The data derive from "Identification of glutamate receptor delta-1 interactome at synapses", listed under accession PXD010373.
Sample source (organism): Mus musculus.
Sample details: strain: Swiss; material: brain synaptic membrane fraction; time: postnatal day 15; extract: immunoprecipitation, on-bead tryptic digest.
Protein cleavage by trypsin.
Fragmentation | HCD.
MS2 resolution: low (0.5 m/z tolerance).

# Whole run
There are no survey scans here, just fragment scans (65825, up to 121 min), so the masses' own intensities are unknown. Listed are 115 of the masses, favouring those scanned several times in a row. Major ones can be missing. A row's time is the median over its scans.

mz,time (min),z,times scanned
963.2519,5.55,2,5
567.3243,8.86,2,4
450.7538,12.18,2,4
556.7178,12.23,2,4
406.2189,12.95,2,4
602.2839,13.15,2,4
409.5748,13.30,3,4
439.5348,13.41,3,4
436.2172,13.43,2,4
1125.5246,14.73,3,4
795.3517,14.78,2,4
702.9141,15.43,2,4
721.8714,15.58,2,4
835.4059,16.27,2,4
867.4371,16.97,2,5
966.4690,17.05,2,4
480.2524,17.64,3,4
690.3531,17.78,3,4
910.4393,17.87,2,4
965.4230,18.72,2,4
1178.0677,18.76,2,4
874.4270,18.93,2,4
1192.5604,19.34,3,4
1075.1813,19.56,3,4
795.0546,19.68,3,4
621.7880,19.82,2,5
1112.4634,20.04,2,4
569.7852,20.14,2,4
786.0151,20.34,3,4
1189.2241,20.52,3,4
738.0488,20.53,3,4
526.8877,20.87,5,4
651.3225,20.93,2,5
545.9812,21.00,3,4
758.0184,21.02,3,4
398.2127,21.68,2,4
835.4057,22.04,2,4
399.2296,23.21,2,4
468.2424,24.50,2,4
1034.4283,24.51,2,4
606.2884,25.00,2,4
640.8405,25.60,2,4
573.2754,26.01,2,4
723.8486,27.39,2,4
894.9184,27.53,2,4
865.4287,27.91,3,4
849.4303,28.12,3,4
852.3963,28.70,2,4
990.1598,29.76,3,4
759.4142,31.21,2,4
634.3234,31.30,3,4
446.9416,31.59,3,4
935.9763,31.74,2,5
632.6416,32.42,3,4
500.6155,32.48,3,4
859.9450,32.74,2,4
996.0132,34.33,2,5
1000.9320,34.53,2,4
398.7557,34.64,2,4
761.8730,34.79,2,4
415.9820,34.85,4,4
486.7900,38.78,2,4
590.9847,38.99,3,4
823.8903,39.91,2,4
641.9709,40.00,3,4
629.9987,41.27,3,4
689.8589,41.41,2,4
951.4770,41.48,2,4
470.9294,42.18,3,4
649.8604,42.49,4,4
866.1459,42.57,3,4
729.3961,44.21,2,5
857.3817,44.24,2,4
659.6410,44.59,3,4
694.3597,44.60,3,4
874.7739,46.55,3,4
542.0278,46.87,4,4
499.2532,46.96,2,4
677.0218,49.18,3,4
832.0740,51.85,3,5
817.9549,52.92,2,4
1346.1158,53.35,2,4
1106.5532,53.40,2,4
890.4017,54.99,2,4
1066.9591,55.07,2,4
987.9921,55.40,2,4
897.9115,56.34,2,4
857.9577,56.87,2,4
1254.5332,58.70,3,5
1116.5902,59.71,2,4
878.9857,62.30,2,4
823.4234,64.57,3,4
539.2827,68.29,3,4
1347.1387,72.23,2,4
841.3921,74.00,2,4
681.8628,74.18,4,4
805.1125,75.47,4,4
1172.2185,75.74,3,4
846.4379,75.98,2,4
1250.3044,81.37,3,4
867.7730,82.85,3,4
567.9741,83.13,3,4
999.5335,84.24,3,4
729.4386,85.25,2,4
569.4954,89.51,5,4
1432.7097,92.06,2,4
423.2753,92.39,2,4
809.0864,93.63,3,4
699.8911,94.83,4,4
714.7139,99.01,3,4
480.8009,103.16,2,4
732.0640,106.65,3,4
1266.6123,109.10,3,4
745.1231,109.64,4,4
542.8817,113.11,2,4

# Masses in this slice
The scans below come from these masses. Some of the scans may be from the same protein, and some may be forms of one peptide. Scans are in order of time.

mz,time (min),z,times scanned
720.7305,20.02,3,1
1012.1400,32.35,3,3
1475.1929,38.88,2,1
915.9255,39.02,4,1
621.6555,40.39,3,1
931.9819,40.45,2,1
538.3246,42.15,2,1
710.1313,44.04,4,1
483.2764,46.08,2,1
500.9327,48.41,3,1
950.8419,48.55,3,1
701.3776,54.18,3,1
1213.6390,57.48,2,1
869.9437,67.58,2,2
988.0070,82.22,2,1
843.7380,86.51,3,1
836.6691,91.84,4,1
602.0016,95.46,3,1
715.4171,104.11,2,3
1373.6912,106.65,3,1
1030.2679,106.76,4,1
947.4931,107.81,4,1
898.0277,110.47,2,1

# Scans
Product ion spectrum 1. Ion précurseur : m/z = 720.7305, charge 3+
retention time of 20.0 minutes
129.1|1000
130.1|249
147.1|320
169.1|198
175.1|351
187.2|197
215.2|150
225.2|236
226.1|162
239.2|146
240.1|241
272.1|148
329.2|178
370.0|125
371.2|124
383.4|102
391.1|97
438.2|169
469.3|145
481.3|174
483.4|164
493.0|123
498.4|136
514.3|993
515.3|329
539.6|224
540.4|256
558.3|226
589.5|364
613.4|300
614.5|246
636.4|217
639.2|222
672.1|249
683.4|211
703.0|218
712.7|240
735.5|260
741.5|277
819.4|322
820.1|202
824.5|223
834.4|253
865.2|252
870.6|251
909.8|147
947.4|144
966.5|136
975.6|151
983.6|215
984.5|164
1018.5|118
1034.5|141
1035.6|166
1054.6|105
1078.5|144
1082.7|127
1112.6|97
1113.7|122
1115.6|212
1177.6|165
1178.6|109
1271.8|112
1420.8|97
Sequence: LKEHDQDVLVLEKVPAGNR [almost certain]
Source protein: Rap guanine nucleotide exchange factor 4 (Rapgef4, Q9EQZ6)
Matched peaks: y1 at 175.1; y5 at 514.3; y6 at 613.4; y7 at 741.5; y8 at 870.6; y9 at 983.6; y10 at 1082.7; b9 at 1078.5; b10 at 1177.6; b10^2 at 589.5; y2-17 at 272.1; b2-17 at 225.2; b8-18 at 947.4; b8^2 or y9-18^2 at 483.4; y5 M+1 at 515.3; y9 M+1 at 984.5; b10 M+1 at 1178.6

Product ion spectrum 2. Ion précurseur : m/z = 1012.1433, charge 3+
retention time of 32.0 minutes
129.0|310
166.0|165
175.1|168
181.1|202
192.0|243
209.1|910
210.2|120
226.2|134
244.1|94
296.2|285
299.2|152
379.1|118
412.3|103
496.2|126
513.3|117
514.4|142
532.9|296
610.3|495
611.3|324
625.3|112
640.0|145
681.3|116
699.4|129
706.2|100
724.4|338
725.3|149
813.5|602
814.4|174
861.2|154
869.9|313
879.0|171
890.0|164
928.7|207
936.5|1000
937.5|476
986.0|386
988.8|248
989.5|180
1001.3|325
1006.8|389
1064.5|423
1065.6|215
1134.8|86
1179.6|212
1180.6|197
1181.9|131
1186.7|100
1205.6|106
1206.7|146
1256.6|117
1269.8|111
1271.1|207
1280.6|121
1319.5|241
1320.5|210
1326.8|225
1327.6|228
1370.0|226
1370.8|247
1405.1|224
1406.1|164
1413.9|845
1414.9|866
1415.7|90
Sequence: AHSTVETERLDQEEMVDKPDIGSYER [almost certain]
Source protein: DmX-like protein 2 (Dmxl2, Q8BPN8)
Matched peaks: y1 at 175.1; y5 at 611.3; y6 at 724.4; y8 at 936.5; y9 at 1064.5; y9^2 at 532.9; y10 at 1179.6; y11^2 at 640.0; y20^2 at 1205.6; y22^2 at 1319.5; y24^2 at 1413.9; y25^3 at 988.8; b2 at 209.1; b3 at 296.2; b5 at 496.2; b6 at 625.3; b14^2 at 813.5; b15^2 at 879.0; b16^2 at 928.7; b17^2 at 986.0; b4-18 at 379.1; b15-18^2 at 869.9; a2 at 181.1; y6 M+1 at 725.3; y8 M+1 at 937.5; y9 M+1 at 1065.6; y10 M+1 at 1180.6

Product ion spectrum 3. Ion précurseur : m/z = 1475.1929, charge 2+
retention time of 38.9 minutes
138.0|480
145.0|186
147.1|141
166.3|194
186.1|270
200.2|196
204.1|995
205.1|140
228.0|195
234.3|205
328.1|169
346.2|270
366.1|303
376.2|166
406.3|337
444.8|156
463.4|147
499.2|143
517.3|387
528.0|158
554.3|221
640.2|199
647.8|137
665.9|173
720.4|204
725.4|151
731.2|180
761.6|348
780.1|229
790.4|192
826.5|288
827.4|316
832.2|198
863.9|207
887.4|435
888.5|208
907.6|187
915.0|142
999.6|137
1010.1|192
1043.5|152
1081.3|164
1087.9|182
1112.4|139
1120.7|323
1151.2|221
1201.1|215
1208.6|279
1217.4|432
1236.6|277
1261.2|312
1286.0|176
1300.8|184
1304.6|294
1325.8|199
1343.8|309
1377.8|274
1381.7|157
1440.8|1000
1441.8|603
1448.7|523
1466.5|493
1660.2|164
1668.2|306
Sequence: NLDSSPETSSSMSSVPHSSSIANLQTASK [almost certain]
Source protein: DmX-like protein 2 (Dmxl2, Q8BPN8)
Matched peaks: y1 at 147.1; y2 at 234.3; y4 at 406.3; y13 at 1343.8; y14 at 1440.8; y20^2 at 1010.1; y24^2 at 1217.4; b5 at 517.3; b12 at 1236.6; y13-18 at 1325.8; b5-18 at 499.2; b7-18 at 725.4; b8-18 at 826.5; b8-17 at 827.4; a2 at 200.2; y7 or y15-18^2 at 761.6; prec-18^2 at 1466.5; y14 M+1 at 1441.8

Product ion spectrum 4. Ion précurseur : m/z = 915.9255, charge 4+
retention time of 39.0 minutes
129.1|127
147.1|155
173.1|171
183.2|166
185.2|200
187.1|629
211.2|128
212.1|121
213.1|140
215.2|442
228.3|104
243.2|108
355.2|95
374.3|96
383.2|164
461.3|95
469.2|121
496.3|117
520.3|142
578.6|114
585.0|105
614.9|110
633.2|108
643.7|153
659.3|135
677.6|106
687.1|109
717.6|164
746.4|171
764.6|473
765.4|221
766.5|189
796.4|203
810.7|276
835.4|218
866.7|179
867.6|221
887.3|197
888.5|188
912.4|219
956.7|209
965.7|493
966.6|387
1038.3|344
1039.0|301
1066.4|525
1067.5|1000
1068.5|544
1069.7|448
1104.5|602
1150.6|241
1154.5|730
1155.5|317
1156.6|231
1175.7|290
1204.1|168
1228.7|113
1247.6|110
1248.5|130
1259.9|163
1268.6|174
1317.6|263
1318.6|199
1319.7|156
Sequence: unassigned

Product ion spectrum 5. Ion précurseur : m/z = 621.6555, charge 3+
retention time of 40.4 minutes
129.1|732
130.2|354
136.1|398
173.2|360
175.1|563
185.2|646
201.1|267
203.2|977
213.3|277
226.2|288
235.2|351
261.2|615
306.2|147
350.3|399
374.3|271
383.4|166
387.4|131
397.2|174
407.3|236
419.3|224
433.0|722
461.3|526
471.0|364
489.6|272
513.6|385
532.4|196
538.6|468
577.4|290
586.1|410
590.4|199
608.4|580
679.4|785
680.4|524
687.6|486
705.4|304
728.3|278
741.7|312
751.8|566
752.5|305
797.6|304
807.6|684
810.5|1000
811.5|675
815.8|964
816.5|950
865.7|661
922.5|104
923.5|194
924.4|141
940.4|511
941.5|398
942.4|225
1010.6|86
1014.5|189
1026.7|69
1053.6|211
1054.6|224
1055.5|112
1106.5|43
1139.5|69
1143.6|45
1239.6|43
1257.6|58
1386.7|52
Sequence: VIHKESDMIMAFSINK [almost certain]
Source protein: DmX-like protein 2 (Dmxl2, Q8BPN8)
Matched peaks: y2 at 261.2; y3 at 374.3; y4 at 461.3; y5 at 608.4; y6 at 679.4; y7 at 810.5; y8 at 923.5; y9 at 1054.6; b2 at 213.3; b3 at 350.3; b8 at 940.4; b8^2 at 471.0; b9 at 1053.6; b11^3 at 419.3; y1-18 at 129.1; y11-17 at 1239.6; b8-18 at 922.5; a2 at 185.2; b5-17 or y5-18 at 590.4; y7 M+1 at 811.5; y8 M+1 at 924.4; y9 M+1 at 1055.5

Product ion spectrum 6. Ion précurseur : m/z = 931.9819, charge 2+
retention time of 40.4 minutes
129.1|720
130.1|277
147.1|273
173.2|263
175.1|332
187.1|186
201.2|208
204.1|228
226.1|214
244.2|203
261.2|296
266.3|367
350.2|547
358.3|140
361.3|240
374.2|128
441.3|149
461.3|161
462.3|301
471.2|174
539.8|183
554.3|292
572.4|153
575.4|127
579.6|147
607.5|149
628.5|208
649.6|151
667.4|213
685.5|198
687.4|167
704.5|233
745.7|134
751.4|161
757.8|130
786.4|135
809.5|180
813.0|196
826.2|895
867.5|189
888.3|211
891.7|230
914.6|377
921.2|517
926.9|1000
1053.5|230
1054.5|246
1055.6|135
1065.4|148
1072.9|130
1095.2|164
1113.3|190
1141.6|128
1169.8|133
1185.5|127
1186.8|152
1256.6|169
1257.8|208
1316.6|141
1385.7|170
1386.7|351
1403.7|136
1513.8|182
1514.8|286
The same neutral mass as scan 5, in a different charge state and at about the same time. The peaks in common include scan 5's b3, b9, y2, y3 and y9.
Sequence: VIHKESDMIMAFSINK [almost certain]
Source protein: DmX-like protein 2 (Dmxl2, Q8BPN8)
Matched peaks: y1 at 147.1; y2 at 261.2; y3 at 374.2; y8^2 at 462.3; y9 at 1054.5; y11 at 1256.6; y12 at 1385.7; y13 at 1513.8; y14^2 at 826.2; b3 at 350.2; b5 at 607.5; b7 at 809.5; b9 at 1053.5; y1-18 at 129.1; y2-17 at 244.2; y4 or b4-17 at 461.3; y9 M+1 at 1055.6

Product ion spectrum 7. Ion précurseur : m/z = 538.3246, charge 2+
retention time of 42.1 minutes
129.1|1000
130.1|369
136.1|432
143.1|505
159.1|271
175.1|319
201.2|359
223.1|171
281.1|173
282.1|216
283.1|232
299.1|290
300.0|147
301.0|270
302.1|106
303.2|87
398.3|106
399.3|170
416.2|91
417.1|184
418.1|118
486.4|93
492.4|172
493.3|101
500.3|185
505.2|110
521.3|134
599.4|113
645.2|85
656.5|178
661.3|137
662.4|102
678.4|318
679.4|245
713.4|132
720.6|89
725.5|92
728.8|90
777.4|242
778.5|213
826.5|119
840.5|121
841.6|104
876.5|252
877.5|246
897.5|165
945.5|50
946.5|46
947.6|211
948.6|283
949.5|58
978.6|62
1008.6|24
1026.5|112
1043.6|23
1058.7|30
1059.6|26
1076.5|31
Sequence: KAVVWGLFR [almost certain]
Source protein: DmX-like protein 2 (Dmxl2, Q8BPN8)
Matched peaks: y1 at 175.1; y4 at 492.4; y5 at 678.4; y6 at 777.4; y7 at 876.5; y8 at 947.6; b3 at 299.1; b4 at 398.3; y5-17 at 661.3; b3-18 at 281.1; b3-17 at 282.1; W immonium at 159.1

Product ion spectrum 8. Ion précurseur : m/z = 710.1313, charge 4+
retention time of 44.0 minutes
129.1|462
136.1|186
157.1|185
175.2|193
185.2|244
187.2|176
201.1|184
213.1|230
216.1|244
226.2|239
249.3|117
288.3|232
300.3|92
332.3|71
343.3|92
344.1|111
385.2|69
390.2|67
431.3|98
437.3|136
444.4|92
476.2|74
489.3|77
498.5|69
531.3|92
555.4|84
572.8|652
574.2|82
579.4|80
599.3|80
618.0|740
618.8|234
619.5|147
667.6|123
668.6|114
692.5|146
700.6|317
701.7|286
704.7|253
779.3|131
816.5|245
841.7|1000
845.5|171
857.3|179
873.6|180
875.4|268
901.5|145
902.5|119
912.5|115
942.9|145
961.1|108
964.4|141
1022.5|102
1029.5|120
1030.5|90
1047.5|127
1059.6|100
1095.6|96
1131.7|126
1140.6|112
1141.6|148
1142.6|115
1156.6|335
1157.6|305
Sequence: NTTPLPRPPPGLTNPKPASPWSSTAPR [highly likely]
Source protein: Tnrc6b protein (Tnrc6b, Q1LZM4)
Matched peaks: y1 at 175.2; y3 at 343.3; y4 at 444.4; y5 at 531.3; y8 at 901.5; y10 at 1059.6; y11 at 1156.6; y20^2 at 1029.5; b2 at 216.1; b16^2 at 841.7; y1-18 at 157.1; y11 M+1 at 1157.6

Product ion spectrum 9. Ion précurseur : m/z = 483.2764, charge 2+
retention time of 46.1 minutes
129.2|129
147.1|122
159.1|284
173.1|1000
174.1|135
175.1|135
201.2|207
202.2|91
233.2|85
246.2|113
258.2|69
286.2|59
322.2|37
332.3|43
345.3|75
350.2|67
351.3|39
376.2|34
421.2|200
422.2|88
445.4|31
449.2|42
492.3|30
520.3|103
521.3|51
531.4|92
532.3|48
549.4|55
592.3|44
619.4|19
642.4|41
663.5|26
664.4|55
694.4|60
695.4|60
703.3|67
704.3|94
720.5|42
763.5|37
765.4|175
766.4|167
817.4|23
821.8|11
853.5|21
Sequence: SLAYWVVK [almost certain]
Source protein: DmX-like protein 2 (Dmxl2, Q8BPN8)
Matched peaks: y1 at 147.1; y2 at 246.2; y3 at 345.3; y4 at 531.4; y5 at 694.4; y6 at 765.4; b2 at 201.2; b6 at 720.5; y1-18 at 129.2; a2 at 173.1; W immonium at 159.1

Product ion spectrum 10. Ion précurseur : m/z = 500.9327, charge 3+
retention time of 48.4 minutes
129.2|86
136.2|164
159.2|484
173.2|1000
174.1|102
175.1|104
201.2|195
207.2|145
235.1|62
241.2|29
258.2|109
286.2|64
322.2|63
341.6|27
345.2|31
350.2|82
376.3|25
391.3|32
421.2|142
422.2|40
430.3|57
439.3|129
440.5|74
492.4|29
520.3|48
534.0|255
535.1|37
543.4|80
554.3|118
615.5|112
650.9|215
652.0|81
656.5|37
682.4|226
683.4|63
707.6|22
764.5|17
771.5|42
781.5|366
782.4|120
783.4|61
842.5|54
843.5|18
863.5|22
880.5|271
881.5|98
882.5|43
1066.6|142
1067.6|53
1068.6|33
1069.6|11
Against scan 9, the neutral mass is about 535.24 Da heavier. The peaks in common include scan 9's b2. Shifted by that mass: that scan's y1 to 682.4 (y5 here), y2 to 781.5 (y6 here), y3 to 880.5 (y7 here), y4 to 1066.6 (y8 here).
Sequence: SLAYWVVKDYTR [almost certain]
Source protein: DmX-like protein 2 (Dmxl2, Q8BPN8)
Matched peaks: y1 at 175.1; y3 at 439.3; y4 at 554.3; y5 at 682.4; y5^2 at 341.6; y6 at 781.5; y6^2 at 391.3; y7 at 880.5; y8 at 1066.6; y8^2 at 534.0; y9^2 at 615.5; y10^2 at 650.9; y11^2 at 707.6; b2 at 201.2; y2-18 at 258.2; y3-18 at 421.2; y7-17 at 863.5; a2 at 173.2; Y immonium at 136.2; W immonium at 159.2; y5 M+1 at 683.4; y6 M+1 at 782.4; y7 M+1 at 881.5; y8 M+1 at 1067.6

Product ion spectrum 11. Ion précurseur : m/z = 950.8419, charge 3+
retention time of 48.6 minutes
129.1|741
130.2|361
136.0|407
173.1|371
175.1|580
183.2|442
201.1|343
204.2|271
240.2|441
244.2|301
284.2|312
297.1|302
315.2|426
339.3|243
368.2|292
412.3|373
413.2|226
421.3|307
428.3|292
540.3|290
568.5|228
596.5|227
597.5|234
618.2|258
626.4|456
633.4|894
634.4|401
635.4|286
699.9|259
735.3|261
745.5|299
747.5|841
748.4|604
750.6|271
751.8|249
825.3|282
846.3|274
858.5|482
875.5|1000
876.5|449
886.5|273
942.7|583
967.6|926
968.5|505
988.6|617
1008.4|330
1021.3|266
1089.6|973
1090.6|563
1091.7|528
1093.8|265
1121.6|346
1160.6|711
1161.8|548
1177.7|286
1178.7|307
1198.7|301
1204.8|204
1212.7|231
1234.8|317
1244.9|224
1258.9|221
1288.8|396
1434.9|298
Sequence: VSQIKPVSQPIGAEQQATLQNPDFVR [almost certain]
Source protein: Serine/threonine-protein kinase WNK3 (Wnk3, Q80XP9)
Matched peaks: y1 at 175.1; y3 at 421.3; y5 at 633.4; y6 at 747.5; y7 at 875.5; y8 at 988.6; y9 at 1089.6; y10 at 1160.6; y11 at 1288.8; y17^2 at 942.7; b3 at 315.2; b4 at 428.3; b9 at 967.6; b11 at 1177.7; b12 at 1234.8; b12^2 at 618.2; b14 at 1434.9; b3-18 at 297.1; b16^2 or y23^3 at 846.3; y5 M+1 at 634.4; y7 M+1 at 876.5; b9 M+1 at 968.5; y9 M+1 at 1090.6; y10 M+1 at 1161.8

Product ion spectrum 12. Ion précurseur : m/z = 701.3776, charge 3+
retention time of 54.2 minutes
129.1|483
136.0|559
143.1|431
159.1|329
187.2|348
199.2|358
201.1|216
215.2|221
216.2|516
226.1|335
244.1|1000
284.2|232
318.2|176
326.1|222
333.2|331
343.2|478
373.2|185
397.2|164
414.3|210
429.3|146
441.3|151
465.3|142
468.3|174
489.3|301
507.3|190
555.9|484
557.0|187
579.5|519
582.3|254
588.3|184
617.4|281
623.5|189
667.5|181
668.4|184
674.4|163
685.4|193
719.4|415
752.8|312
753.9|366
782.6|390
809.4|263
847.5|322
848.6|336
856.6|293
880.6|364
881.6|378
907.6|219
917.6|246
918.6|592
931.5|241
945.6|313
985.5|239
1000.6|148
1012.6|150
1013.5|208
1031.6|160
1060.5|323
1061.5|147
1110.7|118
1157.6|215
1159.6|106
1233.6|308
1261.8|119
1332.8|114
Sequence: NEVAALTAAGKEVM[+15.9949]IVGVGEK [almost certain]
Source protein: ATP synthase F(1) complex subunit gamma, mitochondrial (Atp5f1c, Q91VR2)
Matched peaks: y3 at 333.2; y5 at 489.3; y6 at 588.3; y8 at 848.6; y12 at 1261.8; y13 at 1332.8; y15^2 at 752.8; y16^2 at 809.4; y18^2 at 880.6; b2 at 244.1; b3 at 343.2; b4 at 414.3; y1-18 at 129.1; y20-18^2 at 985.5; b2-18 at 226.1; b3-17 at 326.1; b4-17 at 397.2; b5-17 at 468.3; a2 at 216.2

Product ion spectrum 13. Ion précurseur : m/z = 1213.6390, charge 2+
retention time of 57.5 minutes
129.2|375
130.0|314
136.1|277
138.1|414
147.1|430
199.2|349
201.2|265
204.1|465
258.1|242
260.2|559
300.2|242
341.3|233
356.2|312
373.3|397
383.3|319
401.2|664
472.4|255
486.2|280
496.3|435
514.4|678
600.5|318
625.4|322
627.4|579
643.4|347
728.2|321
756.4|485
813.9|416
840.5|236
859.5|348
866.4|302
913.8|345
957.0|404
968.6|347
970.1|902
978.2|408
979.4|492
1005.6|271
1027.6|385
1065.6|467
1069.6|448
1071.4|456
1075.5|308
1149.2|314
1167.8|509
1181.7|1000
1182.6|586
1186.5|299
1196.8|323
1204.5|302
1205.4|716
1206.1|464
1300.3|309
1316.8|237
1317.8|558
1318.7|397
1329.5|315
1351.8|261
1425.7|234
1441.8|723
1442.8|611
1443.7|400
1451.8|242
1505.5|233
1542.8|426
Sequence: ALDTLLEQTPKEDDEQQVIIK [almost certain]
Source protein: DmX-like protein 2 (Dmxl2, Q8BPN8)
Matched peaks: y1 at 147.1; y2 at 260.2; y3 at 373.3; y4 at 472.4; y5 at 600.5; y12 at 1441.8; y13 at 1542.8; y16^2 at 957.0; b3 at 300.2; b4 at 401.2; b5 at 514.4; b6 at 627.4; b7 at 756.4; b18^2 at 1027.6; y1-18 at 129.2; y7-17 at 840.5; b5-18 at 496.3; b8-18 at 866.4; a5 at 486.2; prec-18^2 at 1204.5; y12 M+1 at 1442.8

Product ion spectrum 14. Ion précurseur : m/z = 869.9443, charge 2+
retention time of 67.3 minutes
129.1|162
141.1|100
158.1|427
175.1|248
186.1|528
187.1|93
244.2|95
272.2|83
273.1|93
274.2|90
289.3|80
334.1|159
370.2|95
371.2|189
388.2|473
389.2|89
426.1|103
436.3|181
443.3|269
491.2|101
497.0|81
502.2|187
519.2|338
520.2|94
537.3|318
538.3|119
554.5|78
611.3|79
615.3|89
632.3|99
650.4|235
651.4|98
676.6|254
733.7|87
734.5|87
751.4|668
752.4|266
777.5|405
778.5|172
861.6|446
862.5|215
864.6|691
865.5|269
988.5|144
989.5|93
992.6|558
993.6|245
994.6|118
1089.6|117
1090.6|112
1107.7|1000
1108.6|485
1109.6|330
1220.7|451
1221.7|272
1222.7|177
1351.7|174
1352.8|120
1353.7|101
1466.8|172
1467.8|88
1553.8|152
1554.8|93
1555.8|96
Sequence: NASDMIDKLTLTFNR [almost certain]
Source protein: ATP synthase F(1) complex subunit gamma, mitochondrial (Atp5f1c, Q91VR2)
Matched peaks: y1 at 175.1; y2 at 289.3; y3 at 436.3; y4 at 537.3; y5 at 650.4; y6 at 751.4; y7 at 864.6; y8 at 992.6; y8^2 at 497.0; y9 at 1107.7; y9^2 at 554.5; y10 at 1220.7; y10^2 at 611.3; y11 at 1351.7; y11^2 at 676.6; y12 at 1466.8; y13 at 1553.8; y13^2 at 777.5; b2 at 186.1; b3 at 273.1; b4 at 388.2; b5 at 519.2; b6 at 632.3; b9 at 988.5; y2-17 at 272.2; b4-18 at 370.2; b4-17 at 371.2; b5-17 at 502.2; b6-17 at 615.3; a2 at 158.1; a5 at 491.2; b10 or y9-18 at 1089.6; b4 M+1 at 389.2; b5 M+1 at 520.2; y4 M+1 at 538.3; y5 M+1 at 651.4; y6 M+1 at 752.4; y7 M+1 at 865.5; b9 M+1 at 989.5; y8 M+1 at 993.6; y9 M+1 at 1108.6; y10 M+1 at 1221.7; y11 M+1 at 1352.8; y12 M+1 at 1467.8; y13 M+1 at 1554.8

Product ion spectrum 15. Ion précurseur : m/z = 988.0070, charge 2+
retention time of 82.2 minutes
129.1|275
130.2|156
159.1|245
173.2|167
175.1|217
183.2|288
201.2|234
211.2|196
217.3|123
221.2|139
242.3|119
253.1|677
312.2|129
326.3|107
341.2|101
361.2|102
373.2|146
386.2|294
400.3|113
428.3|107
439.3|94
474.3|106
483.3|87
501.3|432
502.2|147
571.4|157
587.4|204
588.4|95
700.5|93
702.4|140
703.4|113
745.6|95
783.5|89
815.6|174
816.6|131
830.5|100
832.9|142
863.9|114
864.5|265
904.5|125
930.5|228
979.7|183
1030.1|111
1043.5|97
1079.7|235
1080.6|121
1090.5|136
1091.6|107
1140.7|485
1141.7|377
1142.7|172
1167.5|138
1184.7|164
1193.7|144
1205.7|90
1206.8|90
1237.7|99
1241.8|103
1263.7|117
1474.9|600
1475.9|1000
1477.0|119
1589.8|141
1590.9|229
Sequence: TFHDPNAIYSELILWR [almost certain]
Source protein: DmX-like protein 2 (Dmxl2, Q8BPN8)
Matched peaks: y1 at 175.1; y2 at 361.2; y3 at 474.3; y4 at 587.4; y5 at 700.5; y8 at 1079.7; y10 at 1263.7; y12 at 1474.9; y13 at 1589.8; b3 at 386.2; b4 at 501.3; b7 at 783.5; b4-18 at 483.3; a2 at 221.2; W immonium at 159.1; b4 M+1 at 502.2; y4 M+1 at 588.4; y8 M+1 at 1080.6

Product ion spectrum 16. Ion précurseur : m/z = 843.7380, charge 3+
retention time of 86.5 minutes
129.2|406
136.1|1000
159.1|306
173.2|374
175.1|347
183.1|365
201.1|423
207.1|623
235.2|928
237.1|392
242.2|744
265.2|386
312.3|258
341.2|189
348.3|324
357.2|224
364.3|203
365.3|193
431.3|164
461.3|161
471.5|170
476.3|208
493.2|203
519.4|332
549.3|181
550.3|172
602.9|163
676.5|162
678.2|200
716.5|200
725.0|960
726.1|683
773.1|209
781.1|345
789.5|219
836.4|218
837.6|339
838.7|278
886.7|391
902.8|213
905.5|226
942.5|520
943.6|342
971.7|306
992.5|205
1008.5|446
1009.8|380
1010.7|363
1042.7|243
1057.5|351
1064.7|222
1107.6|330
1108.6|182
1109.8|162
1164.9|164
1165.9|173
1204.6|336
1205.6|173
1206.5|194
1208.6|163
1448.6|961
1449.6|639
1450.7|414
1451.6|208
Sequence: AYIQITYVEPFFDTYEMKDR [almost certain]
Source protein: Dedicator of cytokinesis protein 7 (Dock7, Q8R1A4)
Matched peaks: y1 at 175.1; y4 at 549.3; y5 at 678.2; y7 at 942.5; y8 at 1057.5; y9 at 1204.6; y9^2 at 602.9; y10^2 at 676.5; y11 at 1448.6; y11^2 at 725.0; y12^2 at 789.5; b2 at 235.2; b3 at 348.3; b4 at 476.3; a2 at 207.1; Y immonium at 136.1; y7 M+1 at 943.6; y9 M+1 at 1205.6; y11 M+1 at 1449.6

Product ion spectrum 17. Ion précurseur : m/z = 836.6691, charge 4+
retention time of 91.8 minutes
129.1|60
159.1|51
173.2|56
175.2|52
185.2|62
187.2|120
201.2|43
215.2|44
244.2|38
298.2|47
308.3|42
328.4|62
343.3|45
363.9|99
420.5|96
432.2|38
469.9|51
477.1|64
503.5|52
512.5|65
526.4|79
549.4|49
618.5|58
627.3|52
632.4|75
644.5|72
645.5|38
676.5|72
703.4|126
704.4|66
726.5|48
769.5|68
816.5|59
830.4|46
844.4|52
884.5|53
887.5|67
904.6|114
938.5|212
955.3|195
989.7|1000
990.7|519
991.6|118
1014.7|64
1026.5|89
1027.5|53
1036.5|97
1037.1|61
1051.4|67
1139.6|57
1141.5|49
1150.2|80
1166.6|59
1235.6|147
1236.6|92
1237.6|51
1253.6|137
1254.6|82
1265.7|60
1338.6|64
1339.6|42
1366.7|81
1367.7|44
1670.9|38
Sequence: DGTRDYTEIDSIPPLPLHALLAADQDTSYR [almost certain]
Source protein: DmX-like protein 2 (Dmxl2, Q8BPN8)
Matched peaks: y1 at 175.2; y6 at 769.5; y7 at 884.5; y8 at 955.3; y9 at 1026.5; y10 at 1139.6; y15 at 1670.9; y18^2 at 989.7; b2 at 173.2; b8 at 938.5; b8^2 at 469.9; b9 at 1051.4; b10 at 1166.6; b11 at 1253.6; b12 at 1366.7; y19-18^2 at 1037.1; a12 at 1338.6; b11-18 or y11-17 at 1235.6; y9 M+1 at 1027.5; b11 M+1 at 1254.6; b12 M+1 at 1367.7

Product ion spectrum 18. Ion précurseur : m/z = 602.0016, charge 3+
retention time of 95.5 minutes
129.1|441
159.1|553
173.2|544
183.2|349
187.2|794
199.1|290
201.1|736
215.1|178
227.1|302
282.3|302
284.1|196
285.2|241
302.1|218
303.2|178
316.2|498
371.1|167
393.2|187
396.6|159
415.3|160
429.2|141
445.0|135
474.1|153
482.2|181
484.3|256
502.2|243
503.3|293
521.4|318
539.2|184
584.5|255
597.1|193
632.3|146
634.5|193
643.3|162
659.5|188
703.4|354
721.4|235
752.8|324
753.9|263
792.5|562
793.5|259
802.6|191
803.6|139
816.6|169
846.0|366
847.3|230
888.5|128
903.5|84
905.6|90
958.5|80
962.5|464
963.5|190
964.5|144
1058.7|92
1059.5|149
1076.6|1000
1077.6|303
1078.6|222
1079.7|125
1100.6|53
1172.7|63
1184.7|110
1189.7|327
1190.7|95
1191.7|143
Sequence: ISVSDLINGIASLKMDK [almost certain]
Source protein: Leukocyte surface antigen CD47 (Cd47, A0A2R8W6P0)
Matched peaks: y3 at 393.2; y4 at 521.4; y6 at 721.4; y7 at 792.5; y8 at 905.6; y9 at 962.5; y9^2 at 482.2; y10 at 1076.6; y10^2 at 539.2; y11 at 1189.7; y14^2 at 752.8; y15^2 at 802.6; y16^2 at 846.0; b2 at 201.1; b5 at 502.2; y1-18 at 129.1; y4-18 at 503.3; y6-18 at 703.4; y8-17 at 888.5; y10-17 at 1059.5; y11-17 at 1172.7; b5-18 at 484.3; a2 at 173.2; y7 M+1 at 793.5; y9 M+1 at 963.5; y10 M+1 at 1077.6; y11 M+1 at 1190.7

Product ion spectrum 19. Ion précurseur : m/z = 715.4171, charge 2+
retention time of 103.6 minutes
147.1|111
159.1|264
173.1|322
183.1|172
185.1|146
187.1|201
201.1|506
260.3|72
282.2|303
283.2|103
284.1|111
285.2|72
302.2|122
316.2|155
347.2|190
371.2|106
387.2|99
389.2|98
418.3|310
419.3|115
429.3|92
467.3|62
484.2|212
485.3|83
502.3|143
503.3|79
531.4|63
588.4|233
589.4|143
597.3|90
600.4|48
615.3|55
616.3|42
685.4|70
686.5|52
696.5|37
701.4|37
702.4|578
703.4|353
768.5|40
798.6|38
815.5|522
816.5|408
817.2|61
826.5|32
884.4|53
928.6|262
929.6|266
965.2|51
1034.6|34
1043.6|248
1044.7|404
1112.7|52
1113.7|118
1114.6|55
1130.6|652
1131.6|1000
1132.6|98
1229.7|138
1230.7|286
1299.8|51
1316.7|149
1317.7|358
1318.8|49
Relative to scan 18, this peptide measures about 374.16 Da lighter. Shared peaks include scan 18's b2 and b5. Shifted by that mass: that scan's y4 to 147.1 (y1 here), y6 to 347.2 (y3 here), y7 to 418.3 (y4 here), y8 to 531.4 (y5 here), y9 to 588.4 (y6 here).
Sequence: ISVSDLINGIASLK [almost certain]
Source protein: Leukocyte surface antigen CD47 (Cd47, A0A2R8W6P0)
Matched peaks: y1 at 147.1; y2 at 260.3; y3 at 347.2; y4 at 418.3; y5 at 531.4; y6 at 588.4; y7 at 702.4; y8 at 815.5; y9 at 928.6; y10 at 1043.6; y11 at 1130.6; y12 at 1229.7; y13 at 1316.7; b2 at 201.1; b4 at 387.2; b5 at 502.3; b6 at 615.3; y7-17 at 685.4; y8-17 at 798.6; y11-18 at 1112.7; y11-17 at 1113.7; y13-17 at 1299.8; b2-18 at 183.1; b3-18 at 282.2; b5-18 at 484.2; b6-18 at 597.3; a2 at 173.1; y4 M+1 at 419.3; b5-18 M+1 at 485.3; y11-17 M+1 at 1114.6

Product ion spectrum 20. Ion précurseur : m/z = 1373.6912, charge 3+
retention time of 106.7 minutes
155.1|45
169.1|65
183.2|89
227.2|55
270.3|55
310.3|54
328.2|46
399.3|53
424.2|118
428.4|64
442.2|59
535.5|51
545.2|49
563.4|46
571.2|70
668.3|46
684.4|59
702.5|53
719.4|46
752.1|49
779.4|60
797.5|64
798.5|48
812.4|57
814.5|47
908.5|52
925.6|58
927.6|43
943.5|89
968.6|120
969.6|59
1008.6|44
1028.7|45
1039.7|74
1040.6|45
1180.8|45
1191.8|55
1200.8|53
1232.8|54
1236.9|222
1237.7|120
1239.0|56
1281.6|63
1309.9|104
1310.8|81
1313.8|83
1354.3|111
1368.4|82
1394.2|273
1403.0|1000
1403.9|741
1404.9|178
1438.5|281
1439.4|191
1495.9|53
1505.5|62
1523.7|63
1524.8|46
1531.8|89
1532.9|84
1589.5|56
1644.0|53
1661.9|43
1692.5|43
Sequence: LLTATDSIQLWAPPGGDILEEEEDVDNRAPPVLN[+0.9840]DWK at M+1 [about even]; LLTATDSIQLWAPPGGDILEEEEDVDNRAPPVLNDWK at M+2 [less likely]; LLTATDSIQLWAPPGGDILEEEEDVDN[+0.9840]RAPPVLNDWK at M+1 [less likely]
Source protein: DmX-like protein 2 (Dmxl2, Q8BPN8)
Matched peaks (first sequence): y4 at 563.4; y20^2 at 1191.8; y25^2 at 1403.0; y26^2 at 1438.5; y27^2 at 1531.8; b2 at 227.2; b3 at 328.2; b4 at 399.3; b7 at 702.5; b9 at 943.5; b12 at 1313.8; y4-18 at 545.2; y25-18^2 at 1394.2; b3-18 at 310.3; b7-18 at 684.4; b8-18 at 797.5; b10-17 at 1039.7; a10 at 1028.7

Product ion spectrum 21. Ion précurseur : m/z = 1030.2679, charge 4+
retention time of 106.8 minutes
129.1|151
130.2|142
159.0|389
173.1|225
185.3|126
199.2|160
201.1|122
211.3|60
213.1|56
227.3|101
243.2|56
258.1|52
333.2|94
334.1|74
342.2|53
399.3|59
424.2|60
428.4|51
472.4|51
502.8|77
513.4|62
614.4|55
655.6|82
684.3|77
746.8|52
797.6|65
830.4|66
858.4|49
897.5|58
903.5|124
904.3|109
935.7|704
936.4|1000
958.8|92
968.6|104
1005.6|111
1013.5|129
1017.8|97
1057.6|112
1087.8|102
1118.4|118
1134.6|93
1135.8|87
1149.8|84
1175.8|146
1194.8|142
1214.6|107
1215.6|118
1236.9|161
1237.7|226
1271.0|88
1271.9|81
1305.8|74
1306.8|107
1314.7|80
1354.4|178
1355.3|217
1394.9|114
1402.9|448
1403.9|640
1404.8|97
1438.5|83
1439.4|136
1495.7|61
Sequence: LLTATDSIQLWAPPGGDILEEEEDVDNRAPPVLNDWK at M+1 [highly likely]
Source protein: DmX-like protein 2 (Dmxl2, Q8BPN8)
Matched peaks: y2 at 333.2; y8 at 968.6; y11^2 at 655.6; y17^2 at 1013.5; y19^2 at 1134.6; y23^2 at 1305.8; y24^2 at 1354.4; y24^3 at 903.5; y25^2 at 1402.9; y25^3 at 935.7; y26^2 at 1438.5; b2 at 227.3; b4 at 399.3; b22^2 at 1175.8; y1-18 at 129.1; b7-18 at 684.3; b8-18 at 797.6; a2 at 199.2; a11 at 1214.6; W immonium at 159.0

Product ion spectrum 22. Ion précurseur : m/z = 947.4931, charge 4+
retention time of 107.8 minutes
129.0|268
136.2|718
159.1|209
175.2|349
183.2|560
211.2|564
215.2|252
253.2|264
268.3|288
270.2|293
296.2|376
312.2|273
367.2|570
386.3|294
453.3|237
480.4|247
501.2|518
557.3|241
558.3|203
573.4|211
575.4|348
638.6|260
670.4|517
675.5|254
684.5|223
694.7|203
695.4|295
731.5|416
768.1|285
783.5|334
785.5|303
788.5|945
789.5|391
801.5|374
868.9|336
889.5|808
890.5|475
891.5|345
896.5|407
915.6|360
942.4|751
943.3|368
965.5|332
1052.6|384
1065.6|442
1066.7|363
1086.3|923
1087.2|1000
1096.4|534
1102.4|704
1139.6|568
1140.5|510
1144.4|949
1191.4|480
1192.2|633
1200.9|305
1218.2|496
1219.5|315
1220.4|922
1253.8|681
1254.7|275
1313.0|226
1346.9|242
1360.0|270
Compared with scan 15, the neutral mass is about 1811.94 Da heavier. The peaks in common include that scan's b3, b4, b7 and y1.
Sequence: TFHDPNAIYSELILWRVDPIGPLSYTGGVSELAR [almost certain]
Source protein: DmX-like protein 2 (Dmxl2, Q8BPN8)
Matched peaks: y1 at 175.2; y5 at 575.4; y7 at 731.5; y8 at 788.5; y9 at 889.5; y10 at 1052.6; y11 at 1139.6; y13^2 at 675.5; y20^2 at 1087.2; y30^3 at 1096.4; b3 at 386.3; b4 at 501.2; b7 at 783.5; b8 at 896.5; b11^2 at 638.6; b18^2 at 1086.3; b20^2 at 1191.4; b21^2 at 1219.5; y5-18 at 557.3; Y immonium at 136.2; W immonium at 159.1; y8 M+1 at 789.5; y9 M+1 at 890.5; y11 M+1 at 1140.5

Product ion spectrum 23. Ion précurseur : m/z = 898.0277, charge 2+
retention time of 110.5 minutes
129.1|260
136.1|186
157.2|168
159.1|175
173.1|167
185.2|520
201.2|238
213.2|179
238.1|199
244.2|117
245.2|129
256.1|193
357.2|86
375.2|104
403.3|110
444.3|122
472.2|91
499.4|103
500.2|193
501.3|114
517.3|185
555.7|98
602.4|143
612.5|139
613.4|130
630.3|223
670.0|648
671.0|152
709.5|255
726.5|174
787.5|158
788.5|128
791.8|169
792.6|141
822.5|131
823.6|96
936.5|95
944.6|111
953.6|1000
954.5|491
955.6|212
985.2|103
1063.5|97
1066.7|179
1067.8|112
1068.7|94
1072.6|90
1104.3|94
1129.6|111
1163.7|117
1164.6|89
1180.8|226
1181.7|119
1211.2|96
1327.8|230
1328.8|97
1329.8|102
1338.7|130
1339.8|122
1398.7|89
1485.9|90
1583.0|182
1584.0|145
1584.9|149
Sequence: VLPSAFNIPNRILDIL [almost certain]
Source protein: DmX-like protein 2 (Dmxl2, Q8BPN8)
Matched peaks: y2 at 245.2; y8 at 953.6; y9 at 1066.7; y10 at 1180.8; y11 at 1327.8; y12 at 1398.7; y13 at 1485.9; y14 at 1583.0; b2 at 213.2; y8-17 at 936.5; y10-17 at 1163.7; a2 at 185.2; y8 M+1 at 954.5; y9 M+1 at 1067.8; y10-17 M+1 at 1164.6; y10 M+1 at 1181.7; y11 M+1 at 1328.8; y14 M+1 at 1584.0

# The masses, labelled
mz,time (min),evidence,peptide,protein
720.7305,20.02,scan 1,LKEHDQDVLVLEKVPAGNR,Rapgef4
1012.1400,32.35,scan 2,AHSTVETERLDQEEMVDKPDIGSYER,Dmxl2
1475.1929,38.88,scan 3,NLDSSPETSSSMSSVPHSSSIANLQTASK,Dmxl2
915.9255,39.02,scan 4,no label,-
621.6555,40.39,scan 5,VIHKESDMIMAFSINK,Dmxl2
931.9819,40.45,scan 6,VIHKESDMIMAFSINK,Dmxl2
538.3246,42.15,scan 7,KAVVWGLFR,Dmxl2
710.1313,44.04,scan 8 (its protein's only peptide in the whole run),NTTPLPRPPPGLTNPKPASPWSSTAPR,Tnrc6b (rests on one peptide)
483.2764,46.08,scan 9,SLAYWVVK,Dmxl2
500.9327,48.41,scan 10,SLAYWVVKDYTR,Dmxl2
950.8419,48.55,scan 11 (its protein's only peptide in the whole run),VSQIKPVSQPIGAEQQATLQNPDFVR,Wnk3 (rests on one peptide)
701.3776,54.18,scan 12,NEVAALTAAGKEVM[+15.9949]IVGVGEK,Atp5f1c
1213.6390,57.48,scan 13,ALDTLLEQTPKEDDEQQVIIK,Dmxl2
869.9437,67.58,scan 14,NASDMIDKLTLTFNR,Atp5f1c
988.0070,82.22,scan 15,TFHDPNAIYSELILWR,Dmxl2
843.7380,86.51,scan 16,AYIQITYVEPFFDTYEMKDR,Dock7
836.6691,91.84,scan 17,DGTRDYTEIDSIPPLPLHALLAADQDTSYR,Dmxl2
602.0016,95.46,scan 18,ISVSDLINGIASLKMDK,Cd47
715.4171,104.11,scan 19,ISVSDLINGIASLK,Cd47
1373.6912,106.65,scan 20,LLTATDSIQLWAPPGGDILEEEEDVDNRAPPVLN[+0.9840]DWK at M+1 (uncertain),Dmxl2
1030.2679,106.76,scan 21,LLTATDSIQLWAPPGGDILEEEEDVDNRAPPVLNDWK at M+1,Dmxl2
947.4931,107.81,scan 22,TFHDPNAIYSELILWRVDPIGPLSYTGGVSELAR,Dmxl2
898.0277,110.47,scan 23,VLPSAFNIPNRILDIL,Dmxl2

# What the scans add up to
- Scans 2, 3, 5, 6, 7, 9, 10, 13, 15, 17, 20, 21, 22 and 23: 12 peptides of DmX-like protein 2 (Dmxl2, Q8BPN8). These scans cover residues 125-161, 713-746, 942-970, 1414-1443, 1675-1683, 1798-1830, 2096-2121, 2651-2666 and 3017-3032 of its 3032 residues.
- Scans 12 and 14: 2 peptides of ATP synthase F(1) complex subunit gamma, mitochondrial (Atp5f1c, Q91VR2). These scans cover residues 116-136 and 263-277 of its 298 residues.
- Scans 18 and 19: 2 peptides of Leukocyte surface antigen CD47 (Cd47, A0A2R8W6P0). These scans cover residues 86-102 of its 342 residues.